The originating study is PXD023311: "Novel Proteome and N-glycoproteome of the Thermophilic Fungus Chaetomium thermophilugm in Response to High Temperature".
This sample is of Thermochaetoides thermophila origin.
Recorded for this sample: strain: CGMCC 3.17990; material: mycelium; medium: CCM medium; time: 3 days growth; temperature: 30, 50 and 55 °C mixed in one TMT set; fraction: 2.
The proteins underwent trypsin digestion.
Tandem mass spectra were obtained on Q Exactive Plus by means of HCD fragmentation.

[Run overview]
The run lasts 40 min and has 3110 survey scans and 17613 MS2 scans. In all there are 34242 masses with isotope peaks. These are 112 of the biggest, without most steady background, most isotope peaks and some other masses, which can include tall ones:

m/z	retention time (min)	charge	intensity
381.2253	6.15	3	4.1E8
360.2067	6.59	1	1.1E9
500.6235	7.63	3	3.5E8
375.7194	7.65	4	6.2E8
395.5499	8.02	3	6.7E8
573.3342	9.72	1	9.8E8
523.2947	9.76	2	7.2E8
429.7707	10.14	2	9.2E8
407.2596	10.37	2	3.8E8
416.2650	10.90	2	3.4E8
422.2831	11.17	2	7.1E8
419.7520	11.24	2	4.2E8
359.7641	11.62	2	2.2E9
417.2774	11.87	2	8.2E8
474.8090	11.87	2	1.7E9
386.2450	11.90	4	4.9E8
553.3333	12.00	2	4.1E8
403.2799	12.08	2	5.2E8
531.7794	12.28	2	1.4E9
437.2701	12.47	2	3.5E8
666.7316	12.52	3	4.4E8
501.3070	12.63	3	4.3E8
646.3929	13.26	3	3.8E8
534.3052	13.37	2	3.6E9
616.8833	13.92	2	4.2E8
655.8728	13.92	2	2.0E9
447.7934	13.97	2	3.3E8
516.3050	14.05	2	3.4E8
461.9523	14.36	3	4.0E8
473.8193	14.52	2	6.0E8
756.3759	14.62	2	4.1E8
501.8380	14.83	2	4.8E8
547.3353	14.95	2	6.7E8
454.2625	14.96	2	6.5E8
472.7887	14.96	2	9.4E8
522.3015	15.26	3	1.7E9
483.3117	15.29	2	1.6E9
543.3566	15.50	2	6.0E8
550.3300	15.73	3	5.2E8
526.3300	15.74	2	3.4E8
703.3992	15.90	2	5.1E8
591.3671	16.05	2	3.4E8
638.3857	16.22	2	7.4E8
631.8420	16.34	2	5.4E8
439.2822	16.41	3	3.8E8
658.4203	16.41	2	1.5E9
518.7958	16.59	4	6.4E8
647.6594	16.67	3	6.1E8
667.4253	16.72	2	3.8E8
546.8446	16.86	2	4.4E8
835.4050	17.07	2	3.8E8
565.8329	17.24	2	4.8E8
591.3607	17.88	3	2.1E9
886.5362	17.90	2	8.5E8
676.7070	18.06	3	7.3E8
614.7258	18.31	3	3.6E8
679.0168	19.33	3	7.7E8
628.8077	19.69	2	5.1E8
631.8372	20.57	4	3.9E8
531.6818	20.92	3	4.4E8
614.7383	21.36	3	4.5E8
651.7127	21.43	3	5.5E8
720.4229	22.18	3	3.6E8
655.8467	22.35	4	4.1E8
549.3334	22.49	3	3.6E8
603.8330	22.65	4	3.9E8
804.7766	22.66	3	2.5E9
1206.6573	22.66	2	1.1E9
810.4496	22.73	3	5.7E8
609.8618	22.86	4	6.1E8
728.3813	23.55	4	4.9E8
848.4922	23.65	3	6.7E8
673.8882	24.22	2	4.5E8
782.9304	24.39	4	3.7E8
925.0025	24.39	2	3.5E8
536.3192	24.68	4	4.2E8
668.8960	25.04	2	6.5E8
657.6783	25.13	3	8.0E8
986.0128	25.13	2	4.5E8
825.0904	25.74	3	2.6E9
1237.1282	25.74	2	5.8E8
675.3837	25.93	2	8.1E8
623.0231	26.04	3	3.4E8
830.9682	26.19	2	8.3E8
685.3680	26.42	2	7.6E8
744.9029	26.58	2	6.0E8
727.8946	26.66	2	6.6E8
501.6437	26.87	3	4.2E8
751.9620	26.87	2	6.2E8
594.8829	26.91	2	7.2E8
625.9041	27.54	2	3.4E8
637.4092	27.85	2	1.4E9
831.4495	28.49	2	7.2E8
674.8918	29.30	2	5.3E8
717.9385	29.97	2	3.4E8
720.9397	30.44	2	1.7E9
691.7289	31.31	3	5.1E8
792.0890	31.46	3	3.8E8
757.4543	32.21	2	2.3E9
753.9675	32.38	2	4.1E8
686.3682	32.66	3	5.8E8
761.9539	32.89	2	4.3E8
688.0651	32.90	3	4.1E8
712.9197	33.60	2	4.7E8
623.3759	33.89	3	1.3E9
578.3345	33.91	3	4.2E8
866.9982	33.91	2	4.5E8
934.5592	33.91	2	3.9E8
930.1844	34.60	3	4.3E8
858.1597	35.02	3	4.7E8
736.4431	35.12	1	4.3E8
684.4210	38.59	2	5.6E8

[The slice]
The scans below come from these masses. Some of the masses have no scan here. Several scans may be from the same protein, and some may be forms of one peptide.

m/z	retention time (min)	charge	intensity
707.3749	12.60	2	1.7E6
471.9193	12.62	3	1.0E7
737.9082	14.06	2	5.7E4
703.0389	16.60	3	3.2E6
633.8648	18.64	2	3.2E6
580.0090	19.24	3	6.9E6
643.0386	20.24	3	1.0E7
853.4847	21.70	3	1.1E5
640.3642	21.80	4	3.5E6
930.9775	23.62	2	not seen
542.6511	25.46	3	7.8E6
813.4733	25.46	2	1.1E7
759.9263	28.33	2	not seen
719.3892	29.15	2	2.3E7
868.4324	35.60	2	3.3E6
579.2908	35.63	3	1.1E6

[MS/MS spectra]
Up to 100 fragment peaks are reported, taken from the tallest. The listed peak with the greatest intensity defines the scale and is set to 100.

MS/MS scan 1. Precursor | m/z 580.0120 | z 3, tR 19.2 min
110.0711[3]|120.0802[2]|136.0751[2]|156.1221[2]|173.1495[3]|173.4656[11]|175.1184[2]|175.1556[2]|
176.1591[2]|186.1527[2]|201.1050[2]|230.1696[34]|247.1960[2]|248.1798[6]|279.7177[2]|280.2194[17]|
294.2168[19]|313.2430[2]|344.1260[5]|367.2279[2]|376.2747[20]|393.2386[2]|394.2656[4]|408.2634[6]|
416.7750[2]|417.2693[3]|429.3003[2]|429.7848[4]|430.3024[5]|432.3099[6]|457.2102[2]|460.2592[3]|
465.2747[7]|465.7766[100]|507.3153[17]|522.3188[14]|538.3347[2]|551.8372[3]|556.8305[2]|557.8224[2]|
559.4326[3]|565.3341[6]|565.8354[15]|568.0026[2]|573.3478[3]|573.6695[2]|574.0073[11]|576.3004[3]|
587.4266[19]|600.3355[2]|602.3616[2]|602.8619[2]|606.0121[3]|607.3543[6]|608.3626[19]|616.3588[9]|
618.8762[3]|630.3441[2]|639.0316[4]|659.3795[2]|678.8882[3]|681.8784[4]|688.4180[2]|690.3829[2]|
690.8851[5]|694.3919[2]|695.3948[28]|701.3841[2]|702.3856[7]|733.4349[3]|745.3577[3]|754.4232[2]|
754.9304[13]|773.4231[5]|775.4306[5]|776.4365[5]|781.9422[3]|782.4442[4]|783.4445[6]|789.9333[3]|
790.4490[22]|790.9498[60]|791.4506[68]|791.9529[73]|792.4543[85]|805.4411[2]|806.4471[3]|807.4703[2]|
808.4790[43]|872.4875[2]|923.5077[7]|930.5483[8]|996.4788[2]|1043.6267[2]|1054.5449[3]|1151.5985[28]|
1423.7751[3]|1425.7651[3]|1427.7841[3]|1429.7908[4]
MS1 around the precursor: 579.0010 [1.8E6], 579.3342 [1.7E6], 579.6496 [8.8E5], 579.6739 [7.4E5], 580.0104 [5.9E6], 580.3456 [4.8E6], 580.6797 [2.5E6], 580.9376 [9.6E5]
Best match: (tmt)-K(tmt)PMDLSTMK(tmt), probability 99%
From: Bromo domain-containing protein (CTHT_0038800, G0S8N9, Chaetomium thermophilum)
Explained peaks: 376.2747 [y1]; 507.3153 [y2]; 608.3626 [y3]; 695.3948 [y4]; 808.4790 [y5]; 923.5077 [y6]; 1054.5449 [y7]; 1151.5985 [y8]; 576.3004 [y8^2]; 587.4266 [b1]; 294.2168 [b1^2]; 408.2634 [b3^2]; 930.5483 [b4]; 465.7766 [b4^2]; 1043.6267 [b5]; 522.3188 [b5^2]; 565.8354 [b6^2]; 616.3588 [b7^2]; 681.8784 [b8^2]; 791.4506 [y5-NH3]; 556.8305 [b6-H2O^2]; 607.3543 [b7-H2O^2]; 559.4326 [a1]; 574.0073 [precursor-H2O^3]; 344.1260 [PMD internal]; 457.2102 [PMDL internal]; 230.1696 [whole tag]

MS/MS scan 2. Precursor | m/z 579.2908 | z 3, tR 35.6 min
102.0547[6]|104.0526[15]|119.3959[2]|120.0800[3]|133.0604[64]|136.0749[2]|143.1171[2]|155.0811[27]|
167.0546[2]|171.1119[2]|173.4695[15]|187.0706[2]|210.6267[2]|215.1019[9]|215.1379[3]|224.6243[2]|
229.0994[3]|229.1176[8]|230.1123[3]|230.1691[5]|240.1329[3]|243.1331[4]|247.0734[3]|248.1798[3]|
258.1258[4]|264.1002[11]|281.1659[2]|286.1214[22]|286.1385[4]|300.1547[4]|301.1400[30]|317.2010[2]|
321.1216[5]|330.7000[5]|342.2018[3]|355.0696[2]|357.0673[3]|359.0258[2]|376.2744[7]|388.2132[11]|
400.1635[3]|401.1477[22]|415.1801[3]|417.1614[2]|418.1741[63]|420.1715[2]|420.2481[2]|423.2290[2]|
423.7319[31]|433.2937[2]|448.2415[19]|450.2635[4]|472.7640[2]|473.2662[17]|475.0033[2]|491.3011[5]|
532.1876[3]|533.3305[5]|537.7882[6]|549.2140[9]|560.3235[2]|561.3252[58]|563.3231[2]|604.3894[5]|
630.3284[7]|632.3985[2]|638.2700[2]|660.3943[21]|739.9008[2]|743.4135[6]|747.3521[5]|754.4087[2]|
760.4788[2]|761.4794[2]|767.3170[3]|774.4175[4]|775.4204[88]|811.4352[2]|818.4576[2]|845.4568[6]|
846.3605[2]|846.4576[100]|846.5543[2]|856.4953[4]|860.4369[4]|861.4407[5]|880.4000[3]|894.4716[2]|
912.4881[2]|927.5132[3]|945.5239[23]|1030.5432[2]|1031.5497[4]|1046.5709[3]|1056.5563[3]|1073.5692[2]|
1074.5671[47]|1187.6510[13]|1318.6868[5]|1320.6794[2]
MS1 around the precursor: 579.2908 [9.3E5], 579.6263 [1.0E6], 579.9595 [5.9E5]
Best match: (tmt)-SMIVDAVELMPGMN, probability 99%
From: Uncharacterized protein (CTHT_0060050, G0SEX6, Chaetomium thermophilum)
Explained peaks: 133.0604 [y1]; 264.1002 [y2]; 321.1216 [y3]; 418.1741 [y4]; 549.2140 [y5]; 317.2010 [b1]; 448.2415 [b2]; 561.3252 [b3]; 660.3943 [b4]; 775.4204 [b5]; 846.4576 [b6]; 945.5239 [b7]; 1074.5671 [b8]; 1187.6510 [b9]; 1318.6868 [b10]; 247.0734 [y2-NH3]; 400.1635 [y4-H2O]; 401.1477 [y4-NH3]; 532.1876 [y5-NH3]; 927.5132 [b7-H2O]; 1056.5563 [b8-H2O]; 420.2481 [a2]; 533.3305 [a3]; 632.3985 [a4]; 818.4576 [a6]; 1046.5709 [a8]; 143.1171 [AV-CO internal]; 155.0811 [PG internal]; 171.1119 [AV internal]; 187.0706 [DA internal]; 215.1019 [VD internal]; 215.1379 [EL-CO internal]; 229.0994 [MP internal]; 229.1176 [VE internal]; 243.1331 [EL internal]; 286.1214 [MPG internal]; 286.1385 [VDA internal]; 300.1547 [AVE internal]; 342.2018 [VEL internal]; 415.1801 [DAVE internal]; 417.1614 [MPGM internal]; 102.0547 [immonium E]; 104.0526 [immonium M]; 230.1691 [whole tag]

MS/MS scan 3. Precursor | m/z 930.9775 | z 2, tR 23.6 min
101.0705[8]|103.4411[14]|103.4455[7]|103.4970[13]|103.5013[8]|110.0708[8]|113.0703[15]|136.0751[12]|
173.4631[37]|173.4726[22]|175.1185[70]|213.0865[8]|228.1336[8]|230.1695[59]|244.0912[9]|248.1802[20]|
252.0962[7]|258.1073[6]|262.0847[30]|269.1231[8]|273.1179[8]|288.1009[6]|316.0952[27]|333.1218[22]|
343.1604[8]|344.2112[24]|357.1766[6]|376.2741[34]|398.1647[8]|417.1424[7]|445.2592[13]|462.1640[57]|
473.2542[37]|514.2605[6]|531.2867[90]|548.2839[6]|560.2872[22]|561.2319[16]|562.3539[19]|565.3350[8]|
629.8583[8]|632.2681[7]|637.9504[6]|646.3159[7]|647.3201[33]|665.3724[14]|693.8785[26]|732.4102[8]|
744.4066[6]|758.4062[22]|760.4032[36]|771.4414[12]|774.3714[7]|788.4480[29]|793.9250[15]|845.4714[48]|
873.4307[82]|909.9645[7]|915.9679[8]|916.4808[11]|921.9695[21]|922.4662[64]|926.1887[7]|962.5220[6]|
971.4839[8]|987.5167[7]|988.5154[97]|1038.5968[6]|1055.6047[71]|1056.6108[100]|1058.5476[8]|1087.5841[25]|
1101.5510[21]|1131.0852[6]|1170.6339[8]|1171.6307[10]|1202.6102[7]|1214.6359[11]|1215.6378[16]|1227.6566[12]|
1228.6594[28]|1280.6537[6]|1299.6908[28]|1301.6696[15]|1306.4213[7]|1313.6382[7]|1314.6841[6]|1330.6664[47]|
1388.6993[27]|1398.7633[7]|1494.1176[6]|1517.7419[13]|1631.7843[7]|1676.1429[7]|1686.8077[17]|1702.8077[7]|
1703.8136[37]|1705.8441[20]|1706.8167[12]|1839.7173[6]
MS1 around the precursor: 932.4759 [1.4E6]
Best match: (tmt)-NESSLLDVQDLQDR, probability 99%
From: GPN-loop GTPase 2 (CTHT_0034560, G0S6D8, Chaetomium thermophilum)
Explained peaks: 175.1185 [y1]; 531.2867 [y4]; 646.3159 [y5]; 774.3714 [y6]; 1101.5510 [y9]; 1214.6359 [y10]; 1301.6696 [y11]; 1388.6993 [y12]; 1517.7419 [y13]; 344.2112 [b1]; 473.2542 [b2]; 560.2872 [b3]; 647.3201 [b4]; 760.4032 [b5]; 988.5154 [b7]; 1087.5841 [b8]; 1215.6378 [b9]; 1330.6664 [b10]; 273.1179 [y2-NH3]; 514.2605 [y4-NH3]; 971.4839 [b7-NH3]; 1313.6382 [b10-NH3]; 445.2592 [a2]; 732.4102 [a5]; 921.9695 [precursor-H2O^2]; 922.4662 [precursor-NH3^2]; 228.1336 [VQ internal]; 244.0912 [QD internal]; 343.1604 [DVQ internal]; 357.1766 [QDL internal]; 101.0705 [immonium Q]; 230.1695 [whole tag]

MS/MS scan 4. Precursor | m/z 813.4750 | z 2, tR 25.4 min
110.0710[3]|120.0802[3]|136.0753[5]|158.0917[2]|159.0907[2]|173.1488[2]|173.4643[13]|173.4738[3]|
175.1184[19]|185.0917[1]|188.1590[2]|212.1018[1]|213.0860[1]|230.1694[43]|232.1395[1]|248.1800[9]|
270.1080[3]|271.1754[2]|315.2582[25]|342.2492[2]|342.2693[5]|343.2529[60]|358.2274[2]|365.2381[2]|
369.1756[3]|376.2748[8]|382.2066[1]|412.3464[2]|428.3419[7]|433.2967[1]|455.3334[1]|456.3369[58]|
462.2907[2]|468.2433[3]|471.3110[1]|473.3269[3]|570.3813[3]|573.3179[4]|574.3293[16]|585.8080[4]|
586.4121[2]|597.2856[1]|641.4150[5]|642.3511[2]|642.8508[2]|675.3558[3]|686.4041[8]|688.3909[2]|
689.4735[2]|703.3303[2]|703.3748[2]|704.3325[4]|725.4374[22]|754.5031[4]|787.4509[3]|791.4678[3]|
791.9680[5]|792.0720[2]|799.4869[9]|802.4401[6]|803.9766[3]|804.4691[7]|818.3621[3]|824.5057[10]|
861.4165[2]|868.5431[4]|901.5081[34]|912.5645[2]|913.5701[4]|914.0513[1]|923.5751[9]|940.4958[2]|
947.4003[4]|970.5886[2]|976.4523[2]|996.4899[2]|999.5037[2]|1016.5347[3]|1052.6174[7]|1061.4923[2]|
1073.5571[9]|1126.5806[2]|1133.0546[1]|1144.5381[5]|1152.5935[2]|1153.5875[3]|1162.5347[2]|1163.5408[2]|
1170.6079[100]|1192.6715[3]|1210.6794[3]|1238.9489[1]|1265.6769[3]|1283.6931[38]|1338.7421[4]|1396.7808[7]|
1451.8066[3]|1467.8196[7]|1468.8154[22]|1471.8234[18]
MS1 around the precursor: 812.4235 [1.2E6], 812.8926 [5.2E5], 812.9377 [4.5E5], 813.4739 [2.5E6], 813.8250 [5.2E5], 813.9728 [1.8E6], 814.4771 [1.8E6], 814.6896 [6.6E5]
Best match: (tmt)-ILPGDVVEGTQLR, probability 99%
From: Delta(14)-sterol reductase (CTHT_0022090, G0S405, Chaetomium thermophilum)
Explained peaks: 175.1184 [y1]; 574.3293 [y5]; 703.3748 [y6]; 802.4401 [y7]; 901.5081 [y8]; 1016.5347 [y9]; 1073.5571 [y10]; 1170.6079 [y11]; 585.8080 [y11^2]; 1283.6931 [y12]; 642.3511 [y12^2]; 343.2529 [b1]; 456.3369 [b2]; 725.4374 [b5]; 824.5057 [b6]; 923.5751 [b7]; 1052.6174 [b8]; 1210.6794 [b10]; 1338.7421 [b11]; 158.0917 [y1-NH3]; 271.1754 [y2-NH3]; 999.5037 [y9-NH3]; 1152.5935 [y11-H2O]; 1153.5875 [y11-NH3]; 1265.6769 [y12-H2O]; 1192.6715 [b10-H2O]; 315.2582 [a1]; 428.3419 [a2]; 804.4691 [precursor-H2O^2]; 270.1080 [PGD internal]; 369.1756 [PGDV internal]; 468.2433 [PGDVV internal]; 597.2856 [PGDVVE internal]; 230.1694 [whole tag]; 642.8508 [y12^2+i]

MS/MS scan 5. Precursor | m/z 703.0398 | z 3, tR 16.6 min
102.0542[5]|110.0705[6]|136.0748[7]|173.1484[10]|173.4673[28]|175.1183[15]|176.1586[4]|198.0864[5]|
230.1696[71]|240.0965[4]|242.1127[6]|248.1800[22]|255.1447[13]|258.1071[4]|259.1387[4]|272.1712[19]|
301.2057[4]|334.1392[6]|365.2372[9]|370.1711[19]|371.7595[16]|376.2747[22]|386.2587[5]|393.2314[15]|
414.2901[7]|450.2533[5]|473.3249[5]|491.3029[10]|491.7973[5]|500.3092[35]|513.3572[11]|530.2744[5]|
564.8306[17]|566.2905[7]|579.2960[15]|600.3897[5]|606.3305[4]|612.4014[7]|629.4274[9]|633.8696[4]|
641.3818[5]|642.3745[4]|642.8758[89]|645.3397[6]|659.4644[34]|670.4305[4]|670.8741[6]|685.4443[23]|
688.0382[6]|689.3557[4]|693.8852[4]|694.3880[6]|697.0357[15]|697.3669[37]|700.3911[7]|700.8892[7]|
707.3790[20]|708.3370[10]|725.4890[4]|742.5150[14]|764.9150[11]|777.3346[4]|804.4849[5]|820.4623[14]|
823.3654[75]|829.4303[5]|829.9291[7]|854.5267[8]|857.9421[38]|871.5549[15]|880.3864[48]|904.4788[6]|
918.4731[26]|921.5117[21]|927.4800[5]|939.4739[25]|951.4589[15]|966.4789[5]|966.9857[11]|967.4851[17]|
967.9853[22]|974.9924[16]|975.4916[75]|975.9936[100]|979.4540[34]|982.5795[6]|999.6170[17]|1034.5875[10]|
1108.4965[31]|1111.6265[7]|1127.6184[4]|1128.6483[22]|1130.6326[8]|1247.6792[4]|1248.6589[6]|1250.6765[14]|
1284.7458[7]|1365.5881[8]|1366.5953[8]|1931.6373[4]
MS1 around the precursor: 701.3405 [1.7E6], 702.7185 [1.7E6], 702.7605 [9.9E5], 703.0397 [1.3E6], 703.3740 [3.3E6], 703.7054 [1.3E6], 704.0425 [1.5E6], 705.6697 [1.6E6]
Best match: (tmt)-YGEEDGVEQEIK(tmt)PR, probability 99%
From: Peroxisomal ATPase PEX1 (CTHT_0057230, G0SCH3, Chaetomium thermophilum)
Explained peaks: 175.1183 [y1]; 272.1712 [y2]; 629.4274 [y3]; 742.5150 [y4]; 371.7595 [y4^2]; 871.5549 [y5]; 999.6170 [y6]; 500.3092 [y6^2]; 1128.6483 [y7]; 564.8306 [y7^2]; 1284.7458 [y9]; 642.8758 [y9^2]; 700.3911 [y10^2]; 764.9150 [y11^2]; 829.4303 [y12^2]; 857.9421 [y13^2]; 393.2314 [b1]; 450.2533 [b2]; 579.2960 [b3]; 708.3370 [b4]; 823.3654 [b5]; 880.3864 [b6]; 979.4540 [b7]; 1108.4965 [b8]; 1365.5881 [b10]; 918.4731 [b12^2]; 255.1447 [y2-NH3]; 612.4014 [y3-NH3]; 725.4890 [y4-NH3]; 854.5267 [y5-NH3]; 982.5795 [y6-NH3]; 491.3029 [y6-H2O^2]; 491.7973 [y6-NH3^2]; 1111.6265 [y7-NH3]; 633.8696 [y9-H2O^2]; 365.2372 [a1]; 951.4589 [a7]; 697.0357 [precursor-H2O^3]; 697.3669 [precursor-NH3^3]; 240.0965 [EQ-H2O internal]; 258.1071 [EQ internal]; 600.3897 [EIK(tmt) internal]; 102.0542 [immonium E]; 136.0748 [immonium Y]; 230.1696 [whole tag]; 700.8892 [y10^2+i]; 829.9291 [y12^2+i]; 1366.5953 [b10+i]

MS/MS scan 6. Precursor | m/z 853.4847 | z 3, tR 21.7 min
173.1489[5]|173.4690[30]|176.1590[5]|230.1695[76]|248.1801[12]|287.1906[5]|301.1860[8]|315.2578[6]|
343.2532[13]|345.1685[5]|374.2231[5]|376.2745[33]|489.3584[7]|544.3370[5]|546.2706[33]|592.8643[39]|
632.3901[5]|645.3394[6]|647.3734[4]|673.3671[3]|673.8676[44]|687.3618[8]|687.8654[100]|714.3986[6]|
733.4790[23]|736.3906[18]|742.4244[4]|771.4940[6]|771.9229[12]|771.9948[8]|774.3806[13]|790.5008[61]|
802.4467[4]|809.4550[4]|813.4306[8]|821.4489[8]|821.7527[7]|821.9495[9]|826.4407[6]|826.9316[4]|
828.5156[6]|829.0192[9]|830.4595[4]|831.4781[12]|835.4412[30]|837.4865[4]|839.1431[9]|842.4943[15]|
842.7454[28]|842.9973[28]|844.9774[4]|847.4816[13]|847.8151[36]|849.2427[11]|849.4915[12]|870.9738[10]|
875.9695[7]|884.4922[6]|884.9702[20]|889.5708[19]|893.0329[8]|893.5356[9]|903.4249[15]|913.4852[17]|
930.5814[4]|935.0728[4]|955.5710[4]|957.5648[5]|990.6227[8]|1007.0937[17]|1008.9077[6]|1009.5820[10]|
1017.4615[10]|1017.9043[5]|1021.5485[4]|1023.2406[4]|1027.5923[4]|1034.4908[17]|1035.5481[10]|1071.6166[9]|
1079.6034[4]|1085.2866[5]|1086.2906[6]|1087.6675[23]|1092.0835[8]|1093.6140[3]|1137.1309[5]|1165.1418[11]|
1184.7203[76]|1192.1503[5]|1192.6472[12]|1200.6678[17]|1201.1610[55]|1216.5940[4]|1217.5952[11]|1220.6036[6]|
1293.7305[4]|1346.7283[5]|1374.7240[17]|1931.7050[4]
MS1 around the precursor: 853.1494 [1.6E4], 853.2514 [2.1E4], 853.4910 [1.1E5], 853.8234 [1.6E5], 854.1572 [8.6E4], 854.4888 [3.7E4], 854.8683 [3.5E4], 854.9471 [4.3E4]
Best match: (tmt)-GSGDVEENK(tmt)PPTVGPFIK(tmt), probability 99%
From: Dienelactone hydrolase domain-containing protein (CTHT_0051420, G0SDD7, Chaetomium thermophilum)
Explained peaks: 376.2745 [y1]; 489.3584 [y2]; 733.4790 [y4]; 790.5008 [y5]; 889.5708 [y6]; 990.6227 [y7]; 1087.6675 [y8]; 544.3370 [y8^2]; 1184.7203 [y9]; 592.8643 [y9^2]; 771.4940 [y10^2]; 828.5156 [y11^2]; 893.0329 [y12^2]; 957.5648 [y13^2]; 1007.0937 [y14^2]; 287.1906 [b1]; 374.2231 [b2]; 546.2706 [b4]; 645.3394 [b5]; 774.3806 [b6]; 903.4249 [b7]; 1017.4615 [b8]; 1374.7240 [b9]; 687.8654 [b9^2]; 736.3906 [b10^2]; 835.4412 [b12^2]; 884.9702 [b13^2]; 913.4852 [b14^2]; 1035.5481 [b16^2]; 1092.0835 [b17^2]; 826.4407 [b12-H2O^2]; 826.9316 [b12-NH3^2]; 875.9695 [b13-H2O^2]; 1346.7283 [a9]; 847.4816 [precursor-H2O^3]; 847.8151 [precursor-NH3^3]; 230.1695 [whole tag]; 771.9948 [y10^2+i]; 829.0192 [y11^2+i]; 893.5356 [y12^2+i]

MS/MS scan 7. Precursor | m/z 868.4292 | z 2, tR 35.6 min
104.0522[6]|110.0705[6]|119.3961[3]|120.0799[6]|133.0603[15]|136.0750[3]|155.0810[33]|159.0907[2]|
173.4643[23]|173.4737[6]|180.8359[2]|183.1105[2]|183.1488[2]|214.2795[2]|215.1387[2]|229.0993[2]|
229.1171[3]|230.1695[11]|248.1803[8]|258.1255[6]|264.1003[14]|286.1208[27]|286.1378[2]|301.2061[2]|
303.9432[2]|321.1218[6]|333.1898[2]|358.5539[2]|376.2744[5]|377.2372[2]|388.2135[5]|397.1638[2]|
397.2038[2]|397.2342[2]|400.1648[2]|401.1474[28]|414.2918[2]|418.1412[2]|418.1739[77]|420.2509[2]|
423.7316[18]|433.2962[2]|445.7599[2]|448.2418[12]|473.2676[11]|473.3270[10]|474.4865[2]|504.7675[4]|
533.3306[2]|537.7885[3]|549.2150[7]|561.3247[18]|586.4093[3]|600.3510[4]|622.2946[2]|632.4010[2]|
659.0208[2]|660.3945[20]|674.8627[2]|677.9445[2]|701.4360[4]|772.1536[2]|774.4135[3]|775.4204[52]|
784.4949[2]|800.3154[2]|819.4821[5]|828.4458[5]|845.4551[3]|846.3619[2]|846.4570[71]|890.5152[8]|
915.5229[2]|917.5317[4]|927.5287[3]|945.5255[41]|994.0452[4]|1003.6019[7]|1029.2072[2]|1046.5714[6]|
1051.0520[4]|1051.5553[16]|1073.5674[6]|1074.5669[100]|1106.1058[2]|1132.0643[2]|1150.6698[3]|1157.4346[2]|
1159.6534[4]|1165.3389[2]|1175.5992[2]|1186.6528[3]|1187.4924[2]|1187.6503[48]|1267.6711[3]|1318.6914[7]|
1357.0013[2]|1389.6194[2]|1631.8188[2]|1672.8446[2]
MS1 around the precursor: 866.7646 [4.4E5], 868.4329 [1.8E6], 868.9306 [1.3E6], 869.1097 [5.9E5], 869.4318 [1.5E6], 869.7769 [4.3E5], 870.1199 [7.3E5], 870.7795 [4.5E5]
Same neutral mass as scan 2, in a different charge state and at about the same time. Recurring here: scan 2's b8, b9, b10, y1, y2, y3, y4 and y5.
Best match: (tmt)-SMIVDAVELMPGMN, probability 90%
From: Uncharacterized protein (CTHT_0060050, G0SEX6, Chaetomium thermophilum)
Explained peaks: 133.0603 [y1]; 264.1003 [y2]; 321.1218 [y3]; 418.1739 [y4]; 549.2150 [y5]; 448.2418 [b2]; 561.3247 [b3]; 660.3945 [b4]; 775.4204 [b5]; 846.4570 [b6]; 945.5255 [b7]; 1074.5669 [b8]; 1187.6503 [b9]; 1318.6914 [b10]; 400.1648 [y4-H2O]; 401.1474 [y4-NH3]; 828.4458 [b6-H2O]; 420.2509 [a2]; 533.3306 [a3]; 632.4010 [a4]; 917.5317 [a7]; 1046.5714 [a8]; 1159.6534 [a9]; 155.0810 [PG internal]; 229.0993 [MP internal]; 229.1171 [VE internal]; 286.1208 [MPG internal]; 286.1378 [VDA internal]; 104.0522 [immonium M]; 230.1695 [whole tag]

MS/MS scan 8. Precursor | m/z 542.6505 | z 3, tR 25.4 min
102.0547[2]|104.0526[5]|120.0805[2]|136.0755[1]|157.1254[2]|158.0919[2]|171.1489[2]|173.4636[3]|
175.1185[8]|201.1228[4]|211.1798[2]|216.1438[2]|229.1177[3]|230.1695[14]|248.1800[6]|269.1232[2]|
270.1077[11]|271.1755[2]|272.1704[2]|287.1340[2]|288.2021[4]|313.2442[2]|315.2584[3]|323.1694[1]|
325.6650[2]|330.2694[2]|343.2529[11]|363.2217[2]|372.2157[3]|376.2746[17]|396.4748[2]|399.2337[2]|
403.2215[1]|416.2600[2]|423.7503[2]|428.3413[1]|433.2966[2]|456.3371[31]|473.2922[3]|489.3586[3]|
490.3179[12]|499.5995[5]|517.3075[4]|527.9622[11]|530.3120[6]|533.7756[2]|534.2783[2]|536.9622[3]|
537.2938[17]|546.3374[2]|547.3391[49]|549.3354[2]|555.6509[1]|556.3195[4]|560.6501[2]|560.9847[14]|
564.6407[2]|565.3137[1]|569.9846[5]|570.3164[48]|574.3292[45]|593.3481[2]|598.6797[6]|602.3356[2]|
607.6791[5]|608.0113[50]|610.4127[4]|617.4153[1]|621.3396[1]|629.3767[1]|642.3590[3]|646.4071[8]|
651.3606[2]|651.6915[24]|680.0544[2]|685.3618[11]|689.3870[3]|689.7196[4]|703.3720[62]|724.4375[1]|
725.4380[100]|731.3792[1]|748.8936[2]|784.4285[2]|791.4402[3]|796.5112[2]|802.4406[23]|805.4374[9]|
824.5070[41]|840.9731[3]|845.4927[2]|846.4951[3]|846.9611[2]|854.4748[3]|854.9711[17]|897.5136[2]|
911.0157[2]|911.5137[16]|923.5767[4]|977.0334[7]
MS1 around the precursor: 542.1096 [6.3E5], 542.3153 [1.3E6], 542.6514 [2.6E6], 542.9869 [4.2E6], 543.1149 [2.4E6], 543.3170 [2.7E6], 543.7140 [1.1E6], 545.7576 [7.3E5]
The same neutral mass as scan 4, in a different charge state and at about the same time. Shared peaks include scan 4's b2, b5, b6, b7, y1, y5, y6 and y7.
Best match: (tmt)-ILPGDVVEGTQLR, probability 99%
From: Delta(14)-sterol reductase (CTHT_0022090, G0S405, Chaetomium thermophilum)
Explained peaks: 175.1185 [y1]; 288.2021 [y2]; 416.2600 [y3]; 517.3075 [y4]; 574.3292 [y5]; 703.3720 [y6]; 802.4406 [y7]; 343.2529 [b1]; 456.3371 [b2]; 610.4127 [b4]; 725.4380 [b5]; 824.5070 [b6]; 923.5767 [b7]; 158.0919 [y1-NH3]; 271.1755 [y2-NH3]; 399.2337 [y3-NH3]; 556.3195 [y5-H2O]; 685.3618 [y6-H2O]; 784.4285 [y7-H2O]; 315.2584 [a1]; 428.3413 [a2]; 796.5112 [a6]; 201.1228 [VE-CO internal]; 229.1177 [VE internal]; 269.1232 [GTQ-H2O internal]; 270.1077 [PGD internal]; 287.1340 [GTQ internal]; 102.0547 [immonium E]; 230.1695 [whole tag]

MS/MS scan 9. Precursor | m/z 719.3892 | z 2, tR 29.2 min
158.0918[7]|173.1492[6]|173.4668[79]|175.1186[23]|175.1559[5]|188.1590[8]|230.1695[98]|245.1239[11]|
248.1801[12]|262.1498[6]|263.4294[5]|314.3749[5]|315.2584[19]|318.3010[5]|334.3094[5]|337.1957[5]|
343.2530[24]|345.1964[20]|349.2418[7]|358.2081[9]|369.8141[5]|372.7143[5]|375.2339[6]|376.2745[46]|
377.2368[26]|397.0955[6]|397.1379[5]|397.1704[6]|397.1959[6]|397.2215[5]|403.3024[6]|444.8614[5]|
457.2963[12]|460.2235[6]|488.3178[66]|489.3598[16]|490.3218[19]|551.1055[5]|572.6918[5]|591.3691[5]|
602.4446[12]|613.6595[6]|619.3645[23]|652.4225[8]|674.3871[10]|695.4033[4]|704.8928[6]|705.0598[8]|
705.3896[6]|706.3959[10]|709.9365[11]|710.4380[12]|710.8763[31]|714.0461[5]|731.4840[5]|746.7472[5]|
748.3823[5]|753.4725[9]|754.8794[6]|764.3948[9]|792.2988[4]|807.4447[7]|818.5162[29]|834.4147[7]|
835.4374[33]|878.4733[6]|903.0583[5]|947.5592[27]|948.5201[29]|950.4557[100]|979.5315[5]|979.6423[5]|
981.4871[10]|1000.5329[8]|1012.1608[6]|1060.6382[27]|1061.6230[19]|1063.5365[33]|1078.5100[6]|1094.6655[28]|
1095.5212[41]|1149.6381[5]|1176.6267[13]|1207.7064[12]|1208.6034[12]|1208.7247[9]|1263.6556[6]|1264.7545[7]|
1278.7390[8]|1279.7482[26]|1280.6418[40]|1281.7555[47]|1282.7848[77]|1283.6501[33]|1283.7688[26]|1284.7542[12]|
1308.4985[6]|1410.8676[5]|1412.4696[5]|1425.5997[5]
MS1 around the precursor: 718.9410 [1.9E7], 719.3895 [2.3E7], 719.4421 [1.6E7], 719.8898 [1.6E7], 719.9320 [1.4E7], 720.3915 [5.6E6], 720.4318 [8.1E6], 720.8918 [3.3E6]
Best match: (tmt)-LNFC(cam)ADLLSR, probability 99%
From: Bromo domain-containing protein (CTHT_0038800, G0S8N9, Chaetomium thermophilum)
Explained peaks: 175.1186 [y1]; 262.1498 [y2]; 375.2339 [y3]; 488.3178 [y4]; 674.3871 [y6]; 834.4147 [y7]; 981.4871 [y8]; 1095.5212 [y9]; 343.2530 [b1]; 457.2963 [b2]; 764.3948 [b4]; 835.4374 [b5]; 950.4557 [b6]; 1063.5365 [b7]; 1176.6267 [b8]; 1263.6556 [b9]; 158.0918 [y1-NH3]; 245.1239 [y2-NH3]; 358.2081 [y3-NH3]; 315.2584 [a1]; 710.8763 [precursor-NH3^2]; 230.1695 [whole tag]
Likely also present: (tmt)-FLESELIK(tmt), charge 2, m/z 718.94; its peaks: 376.2745 [y1]; 489.3598 [y2]; 490.3218 [b2]; 602.4446 [y3]; 619.3645 [b3]; 706.3959 [b4]; 731.4840 [y4]; 818.5162 [y5]; 947.5592 [y6]; 948.5201 [b6]; 1060.6382 [y7]

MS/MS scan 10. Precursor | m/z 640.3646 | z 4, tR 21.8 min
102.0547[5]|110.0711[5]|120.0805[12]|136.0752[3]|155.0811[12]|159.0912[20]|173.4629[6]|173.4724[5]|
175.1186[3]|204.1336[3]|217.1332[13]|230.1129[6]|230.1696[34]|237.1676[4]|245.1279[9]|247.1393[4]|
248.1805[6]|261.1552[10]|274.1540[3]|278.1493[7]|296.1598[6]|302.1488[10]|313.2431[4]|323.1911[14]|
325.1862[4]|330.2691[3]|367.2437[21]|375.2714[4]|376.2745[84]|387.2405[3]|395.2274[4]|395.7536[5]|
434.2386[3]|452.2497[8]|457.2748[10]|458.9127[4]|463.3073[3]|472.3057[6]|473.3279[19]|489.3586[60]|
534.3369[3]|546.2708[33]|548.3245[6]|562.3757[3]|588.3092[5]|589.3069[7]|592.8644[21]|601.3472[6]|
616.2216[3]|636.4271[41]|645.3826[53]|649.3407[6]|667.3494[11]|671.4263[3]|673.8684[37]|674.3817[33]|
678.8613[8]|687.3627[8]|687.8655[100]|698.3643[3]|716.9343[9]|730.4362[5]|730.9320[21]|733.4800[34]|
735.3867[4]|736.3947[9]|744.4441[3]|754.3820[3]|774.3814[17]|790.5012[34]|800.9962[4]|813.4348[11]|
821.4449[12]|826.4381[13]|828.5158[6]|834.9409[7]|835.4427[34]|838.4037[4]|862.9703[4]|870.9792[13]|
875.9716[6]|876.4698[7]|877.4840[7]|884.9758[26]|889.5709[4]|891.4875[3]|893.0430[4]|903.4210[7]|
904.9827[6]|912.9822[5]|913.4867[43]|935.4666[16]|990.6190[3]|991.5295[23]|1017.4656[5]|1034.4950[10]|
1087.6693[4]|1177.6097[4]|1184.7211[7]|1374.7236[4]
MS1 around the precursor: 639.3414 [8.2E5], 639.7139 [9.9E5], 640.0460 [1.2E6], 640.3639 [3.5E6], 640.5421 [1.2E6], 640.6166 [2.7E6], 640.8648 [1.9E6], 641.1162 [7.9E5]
The same neutral mass as scan 6, in a different charge state and at about the same time. The peaks in common include that scan's y5, y6, y7, y8, y9, y9^2, y11^2 and y12^2.
Best match: (tmt)-GSGDVEENK(tmt)PPTVGPFIK(tmt), probability 99%
From: Dienelactone hydrolase domain-containing protein (CTHT_0051420, G0SDD7, Chaetomium thermophilum)
Explained peaks: 376.2745 [y1]; 489.3586 [y2]; 636.4271 [y3]; 733.4800 [y4]; 367.2437 [y4^2]; 790.5012 [y5]; 395.7536 [y5^2]; 889.5709 [y6]; 990.6190 [y7]; 1087.6693 [y8]; 1184.7211 [y9]; 592.8644 [y9^2]; 828.5158 [y11^2]; 893.0430 [y12^2]; 546.2708 [b4]; 774.3814 [b6]; 903.4210 [b7]; 1017.4656 [b8]; 1374.7236 [b9]; 687.8655 [b9^2]; 736.3947 [b10^2]; 835.4427 [b12^2]; 884.9758 [b13^2]; 913.4867 [b14^2]; 387.2405 [y5-NH3^2]; 678.8613 [b9-H2O^2]; 826.4381 [b12-H2O^2]; 875.9716 [b13-H2O^2]; 876.4698 [b13-NH3^2]; 155.0811 [GP internal]; 217.1332 [PF-CO internal]; 245.1279 [PF internal]; 278.1493 [PPT-H2O internal]; 296.1598 [PPT internal]; 302.1488 [GPF internal]; 395.2274 [PPTV internal]; 452.2497 [PPTVG internal]; 472.3057 [NK(tmt) internal]; 601.3472 [ENK(tmt) internal]; 102.0547 [immonium E]; 120.0805 [immonium F]; 230.1696 [whole tag]

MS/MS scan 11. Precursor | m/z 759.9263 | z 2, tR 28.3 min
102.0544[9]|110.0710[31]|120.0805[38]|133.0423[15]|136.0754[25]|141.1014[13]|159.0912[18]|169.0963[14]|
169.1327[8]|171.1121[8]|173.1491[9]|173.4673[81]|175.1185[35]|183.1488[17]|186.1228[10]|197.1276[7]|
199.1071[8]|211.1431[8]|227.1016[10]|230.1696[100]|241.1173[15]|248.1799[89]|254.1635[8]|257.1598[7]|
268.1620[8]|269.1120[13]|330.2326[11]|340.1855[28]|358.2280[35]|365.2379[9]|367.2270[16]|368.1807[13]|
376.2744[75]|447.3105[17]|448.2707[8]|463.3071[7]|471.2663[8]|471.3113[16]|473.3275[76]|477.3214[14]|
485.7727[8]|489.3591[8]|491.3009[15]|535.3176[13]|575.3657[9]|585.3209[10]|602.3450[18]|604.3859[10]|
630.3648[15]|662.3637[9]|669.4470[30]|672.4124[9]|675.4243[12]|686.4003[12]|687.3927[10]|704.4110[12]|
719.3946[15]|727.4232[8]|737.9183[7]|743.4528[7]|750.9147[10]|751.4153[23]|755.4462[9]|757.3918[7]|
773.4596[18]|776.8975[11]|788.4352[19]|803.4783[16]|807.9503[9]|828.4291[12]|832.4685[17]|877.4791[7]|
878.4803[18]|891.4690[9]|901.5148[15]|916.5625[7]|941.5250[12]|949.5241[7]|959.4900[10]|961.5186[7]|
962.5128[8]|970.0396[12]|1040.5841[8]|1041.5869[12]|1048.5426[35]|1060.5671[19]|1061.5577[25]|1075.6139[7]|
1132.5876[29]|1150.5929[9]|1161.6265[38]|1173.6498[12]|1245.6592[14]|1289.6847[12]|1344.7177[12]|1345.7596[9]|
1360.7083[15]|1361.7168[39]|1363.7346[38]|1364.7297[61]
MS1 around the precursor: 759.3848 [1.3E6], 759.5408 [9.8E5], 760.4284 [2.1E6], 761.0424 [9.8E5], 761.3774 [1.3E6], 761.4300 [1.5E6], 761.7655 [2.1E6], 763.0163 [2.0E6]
Best match: (tmt)-QISETLC(cam)ALVR, probability 99%
From: Peroxisomal ATPase PEX1 (CTHT_0057230, G0SCH3, Chaetomium thermophilum)
Explained peaks: 175.1185 [y1]; 832.4685 [y7]; 961.5186 [y8]; 1048.5426 [y9]; 1161.6265 [y10]; 358.2280 [b1]; 471.3113 [b2]; 687.3927 [b4]; 788.4352 [b5]; 901.5148 [b6]; 1061.5577 [b7]; 1132.5876 [b8]; 1245.6592 [b9]; 1344.7177 [b10]; 257.1598 [y2-NH3]; 330.2326 [a1]; 750.9147 [precursor-H2O^2]; 751.4153 [precursor-NH3^2]; 102.0544 [immonium E]; 133.0423 [immonium C(cam)]; 230.1696 [whole tag]

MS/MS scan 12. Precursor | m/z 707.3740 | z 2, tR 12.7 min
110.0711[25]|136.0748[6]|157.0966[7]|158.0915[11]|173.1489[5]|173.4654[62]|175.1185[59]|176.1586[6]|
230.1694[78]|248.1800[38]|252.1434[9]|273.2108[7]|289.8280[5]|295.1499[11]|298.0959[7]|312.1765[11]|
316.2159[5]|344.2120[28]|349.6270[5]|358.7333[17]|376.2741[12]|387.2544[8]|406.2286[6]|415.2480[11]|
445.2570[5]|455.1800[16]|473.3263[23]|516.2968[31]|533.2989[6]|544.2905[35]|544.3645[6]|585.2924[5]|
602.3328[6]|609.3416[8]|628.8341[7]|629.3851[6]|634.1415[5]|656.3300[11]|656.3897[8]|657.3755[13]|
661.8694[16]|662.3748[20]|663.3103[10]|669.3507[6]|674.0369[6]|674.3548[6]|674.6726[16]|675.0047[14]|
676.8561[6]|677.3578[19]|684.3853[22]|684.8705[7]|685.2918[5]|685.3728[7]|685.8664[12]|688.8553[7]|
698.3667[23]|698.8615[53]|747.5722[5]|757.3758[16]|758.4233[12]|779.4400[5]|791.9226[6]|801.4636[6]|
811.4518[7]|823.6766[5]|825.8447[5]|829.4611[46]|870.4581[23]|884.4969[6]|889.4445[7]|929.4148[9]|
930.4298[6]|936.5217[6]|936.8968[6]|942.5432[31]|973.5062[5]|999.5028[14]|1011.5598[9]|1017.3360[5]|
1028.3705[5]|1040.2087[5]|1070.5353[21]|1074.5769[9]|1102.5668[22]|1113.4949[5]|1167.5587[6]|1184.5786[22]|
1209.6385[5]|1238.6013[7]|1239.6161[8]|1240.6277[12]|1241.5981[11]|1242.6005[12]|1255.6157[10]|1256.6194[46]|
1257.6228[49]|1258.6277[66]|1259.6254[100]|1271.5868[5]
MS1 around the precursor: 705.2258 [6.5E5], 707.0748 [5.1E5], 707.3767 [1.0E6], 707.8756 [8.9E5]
Best match: (tmt)-NAEITAIC(cam)HR, probability 99%
From: Serine/threonine-protein phosphatase (CTHT_0053250, G0SDW6, Chaetomium thermophilum)
Explained peaks: 175.1185 [y1]; 312.1765 [y2]; 585.2924 [y4]; 656.3300 [y5]; 757.3758 [y6]; 870.4581 [y7]; 999.5028 [y8]; 1070.5353 [y9]; 344.2120 [b1]; 415.2480 [b2]; 544.2905 [b3]; 657.3755 [b4]; 758.4233 [b5]; 829.4611 [b6]; 942.5432 [b7]; 1102.5668 [b8]; 158.0915 [y1-NH3]; 295.1499 [y2-NH3]; 455.1800 [y3-NH3]; 811.4518 [b6-H2O]; 316.2159 [a1]; 387.2544 [a2]; 516.2968 [a3]; 801.4636 [a6]; 1074.5769 [a8]; 698.3667 [precursor-H2O^2]; 698.8615 [precursor-NH3^2]; 110.0711 [immonium H]; 230.1694 [whole tag]

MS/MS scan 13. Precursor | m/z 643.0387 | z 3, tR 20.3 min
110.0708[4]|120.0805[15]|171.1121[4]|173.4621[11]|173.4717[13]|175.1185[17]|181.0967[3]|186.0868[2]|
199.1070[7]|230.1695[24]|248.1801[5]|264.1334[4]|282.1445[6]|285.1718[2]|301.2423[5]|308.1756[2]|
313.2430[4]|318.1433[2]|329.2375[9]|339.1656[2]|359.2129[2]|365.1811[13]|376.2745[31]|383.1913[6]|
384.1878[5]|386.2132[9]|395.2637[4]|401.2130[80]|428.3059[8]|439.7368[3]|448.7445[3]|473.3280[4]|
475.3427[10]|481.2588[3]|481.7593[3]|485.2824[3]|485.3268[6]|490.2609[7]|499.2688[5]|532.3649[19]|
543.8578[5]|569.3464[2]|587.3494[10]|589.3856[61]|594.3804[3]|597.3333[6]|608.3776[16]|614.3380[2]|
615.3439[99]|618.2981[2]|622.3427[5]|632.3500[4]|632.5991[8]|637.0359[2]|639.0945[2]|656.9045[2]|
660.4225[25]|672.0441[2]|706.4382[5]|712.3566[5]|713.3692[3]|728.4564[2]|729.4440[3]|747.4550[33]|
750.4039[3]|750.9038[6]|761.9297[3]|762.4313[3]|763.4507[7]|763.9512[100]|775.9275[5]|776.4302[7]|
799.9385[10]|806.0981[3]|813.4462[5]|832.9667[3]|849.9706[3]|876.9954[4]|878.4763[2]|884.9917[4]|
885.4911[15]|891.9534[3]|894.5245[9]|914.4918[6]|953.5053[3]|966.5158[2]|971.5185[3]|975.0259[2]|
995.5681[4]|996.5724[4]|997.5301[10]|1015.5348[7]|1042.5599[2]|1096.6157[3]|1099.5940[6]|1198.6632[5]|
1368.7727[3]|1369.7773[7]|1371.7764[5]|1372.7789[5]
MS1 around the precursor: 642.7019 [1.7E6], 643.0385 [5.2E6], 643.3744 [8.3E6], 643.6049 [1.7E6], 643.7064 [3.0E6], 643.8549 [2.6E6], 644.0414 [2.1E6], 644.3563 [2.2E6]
Best match: (tmt)-VVGPFK(tmt)EPVDPER, probability 99%
From: Bromo domain-containing protein (CTHT_0038800, G0S8N9, Chaetomium thermophilum)
Explained peaks: 175.1185 [y1]; 401.2130 [y3]; 712.3566 [y6]; 1198.6632 [y8]; 750.4039 [y11^2]; 799.9385 [y12^2]; 329.2375 [b1]; 428.3059 [b2]; 485.3268 [b3]; 729.4440 [b5]; 543.8578 [b6^2]; 608.3776 [b7^2]; 656.9045 [b8^2]; 706.4382 [b9^2]; 763.9512 [b10^2]; 876.9954 [b12^2]; 384.1878 [y3-NH3]; 301.2423 [a1]; 637.0359 [precursor-H2O^3]; 120.0805 [immonium F]; 230.1695 [whole tag]

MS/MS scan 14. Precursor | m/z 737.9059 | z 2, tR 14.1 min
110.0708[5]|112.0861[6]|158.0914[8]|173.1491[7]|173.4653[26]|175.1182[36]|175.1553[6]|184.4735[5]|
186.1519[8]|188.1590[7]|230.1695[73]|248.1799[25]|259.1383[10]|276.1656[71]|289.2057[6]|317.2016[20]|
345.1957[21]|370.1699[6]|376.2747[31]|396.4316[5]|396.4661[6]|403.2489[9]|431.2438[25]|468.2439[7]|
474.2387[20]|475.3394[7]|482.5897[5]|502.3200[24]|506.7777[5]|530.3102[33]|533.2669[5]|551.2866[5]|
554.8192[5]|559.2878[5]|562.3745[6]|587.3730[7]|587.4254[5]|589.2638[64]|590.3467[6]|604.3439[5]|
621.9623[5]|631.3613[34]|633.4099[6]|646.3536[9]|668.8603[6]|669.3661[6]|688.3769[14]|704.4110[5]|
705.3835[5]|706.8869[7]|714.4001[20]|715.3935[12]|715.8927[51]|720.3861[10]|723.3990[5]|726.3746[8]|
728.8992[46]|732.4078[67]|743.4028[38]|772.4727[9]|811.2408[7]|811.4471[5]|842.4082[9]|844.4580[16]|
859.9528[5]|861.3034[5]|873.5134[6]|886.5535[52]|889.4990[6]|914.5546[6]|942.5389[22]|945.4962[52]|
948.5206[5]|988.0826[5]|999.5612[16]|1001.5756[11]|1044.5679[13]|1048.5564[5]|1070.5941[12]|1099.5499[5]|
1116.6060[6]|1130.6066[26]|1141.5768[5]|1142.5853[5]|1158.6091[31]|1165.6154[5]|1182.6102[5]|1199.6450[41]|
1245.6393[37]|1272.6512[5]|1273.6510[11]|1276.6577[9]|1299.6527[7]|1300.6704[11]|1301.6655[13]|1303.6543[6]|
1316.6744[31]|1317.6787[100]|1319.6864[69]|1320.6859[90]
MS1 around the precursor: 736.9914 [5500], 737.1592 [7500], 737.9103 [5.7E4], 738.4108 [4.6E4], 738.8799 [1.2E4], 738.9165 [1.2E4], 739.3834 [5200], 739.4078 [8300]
Best match: (tmt)-SNVTTPLGAETR, probability 99%
From: Ubiquitin-like 1-activating enzyme E1A (CTHT_0025850, G0S685, Chaetomium thermophilum)
Explained peaks: 175.1182 [y1]; 276.1656 [y2]; 533.2669 [y5]; 646.3536 [y6]; 743.4028 [y7]; 844.4580 [y8]; 945.4962 [y9]; 1044.5679 [y10]; 1158.6091 [y11]; 317.2016 [b1]; 431.2438 [b2]; 530.3102 [b3]; 631.3613 [b4]; 732.4078 [b5]; 942.5389 [b7]; 999.5612 [b8]; 1070.5941 [b9]; 1199.6450 [b10]; 158.0914 [y1-NH3]; 259.1383 [y2-NH3]; 726.3746 [y7-NH3]; 1141.5768 [y11-NH3]; 714.4001 [b5-H2O]; 811.4471 [b6-H2O]; 1182.6102 [b10-NH3]; 289.2057 [a1]; 403.2489 [a2]; 502.3200 [a3]; 704.4110 [a5]; 914.5546 [a7]; 728.8992 [precursor-H2O^2]; 468.2439 [PLGAE internal]; 112.0861 [immonium R-NH3]; 230.1695 [whole tag]; 1142.5853 [y11-NH3+i]

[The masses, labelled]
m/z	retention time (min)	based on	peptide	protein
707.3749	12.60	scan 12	(tmt)-NAEITAIC(cam)HR	Serine/threonine-protein phosphatase (G0SDW6)
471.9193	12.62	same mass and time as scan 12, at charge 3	(tmt)-NAEITAIC(cam)HR	Serine/threonine-protein phosphatase (G0SDW6)
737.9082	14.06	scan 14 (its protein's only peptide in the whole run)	(tmt)-SNVTTPLGAETR	Ubiquitin-like 1-activating enzyme E1A (G0S685) (rests on one peptide)
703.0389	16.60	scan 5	(tmt)-YGEEDGVEQEIK(tmt)PR	Peroxisomal ATPase PEX1 (G0SCH3)
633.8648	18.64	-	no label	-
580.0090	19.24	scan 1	(tmt)-K(tmt)PMDLSTMK(tmt)	Bromo domain-containing protein (G0S8N9)
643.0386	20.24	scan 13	(tmt)-VVGPFK(tmt)EPVDPER	Bromo domain-containing protein (G0S8N9)
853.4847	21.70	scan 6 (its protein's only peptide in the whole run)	(tmt)-GSGDVEENK(tmt)PPTVGPFIK(tmt)	Dienelactone hydrolase domain-containing protein (G0SDD7) (rests on one peptide)
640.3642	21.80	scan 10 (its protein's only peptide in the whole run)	(tmt)-GSGDVEENK(tmt)PPTVGPFIK(tmt)	Dienelactone hydrolase domain-containing protein (G0SDD7) (rests on one peptide)
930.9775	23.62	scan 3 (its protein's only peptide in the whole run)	(tmt)-NESSLLDVQDLQDR	GPN-loop GTPase 2 (G0S6D8) (rests on one peptide)
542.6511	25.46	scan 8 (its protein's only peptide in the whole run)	(tmt)-ILPGDVVEGTQLR	Delta(14)-sterol reductase (G0S405) (rests on one peptide)
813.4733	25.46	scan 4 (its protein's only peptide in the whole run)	(tmt)-ILPGDVVEGTQLR	Delta(14)-sterol reductase (G0S405) (rests on one peptide)
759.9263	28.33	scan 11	(tmt)-QISETLC(cam)ALVR	Peroxisomal ATPase PEX1 (G0SCH3)
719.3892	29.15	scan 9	(tmt)-LNFC(cam)ADLLSR	Bromo domain-containing protein (G0S8N9)
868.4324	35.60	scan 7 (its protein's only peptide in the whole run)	(tmt)-SMIVDAVELMPGMN	Uncharacterized protein (G0SEX6) (rests on one peptide)
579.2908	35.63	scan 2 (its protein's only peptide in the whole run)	(tmt)-SMIVDAVELMPGMN	Uncharacterized protein (G0SEX6) (rests on one peptide)

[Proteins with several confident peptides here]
- Scans 1, 9 and 13: 3 peptides of Bromo domain-containing protein (CTHT_0038800, G0S8N9, Chaetomium thermophilum). These scans cover residues 323-332, 343-355 and 367-375 of its 441 residues.
- Scans 5 and 11: 2 peptides of Peroxisomal ATPase PEX1 (CTHT_0057230, G0SCH3, Chaetomium thermophilum). These scans cover residues 667-677 and 1140-1153 of its 1266 residues.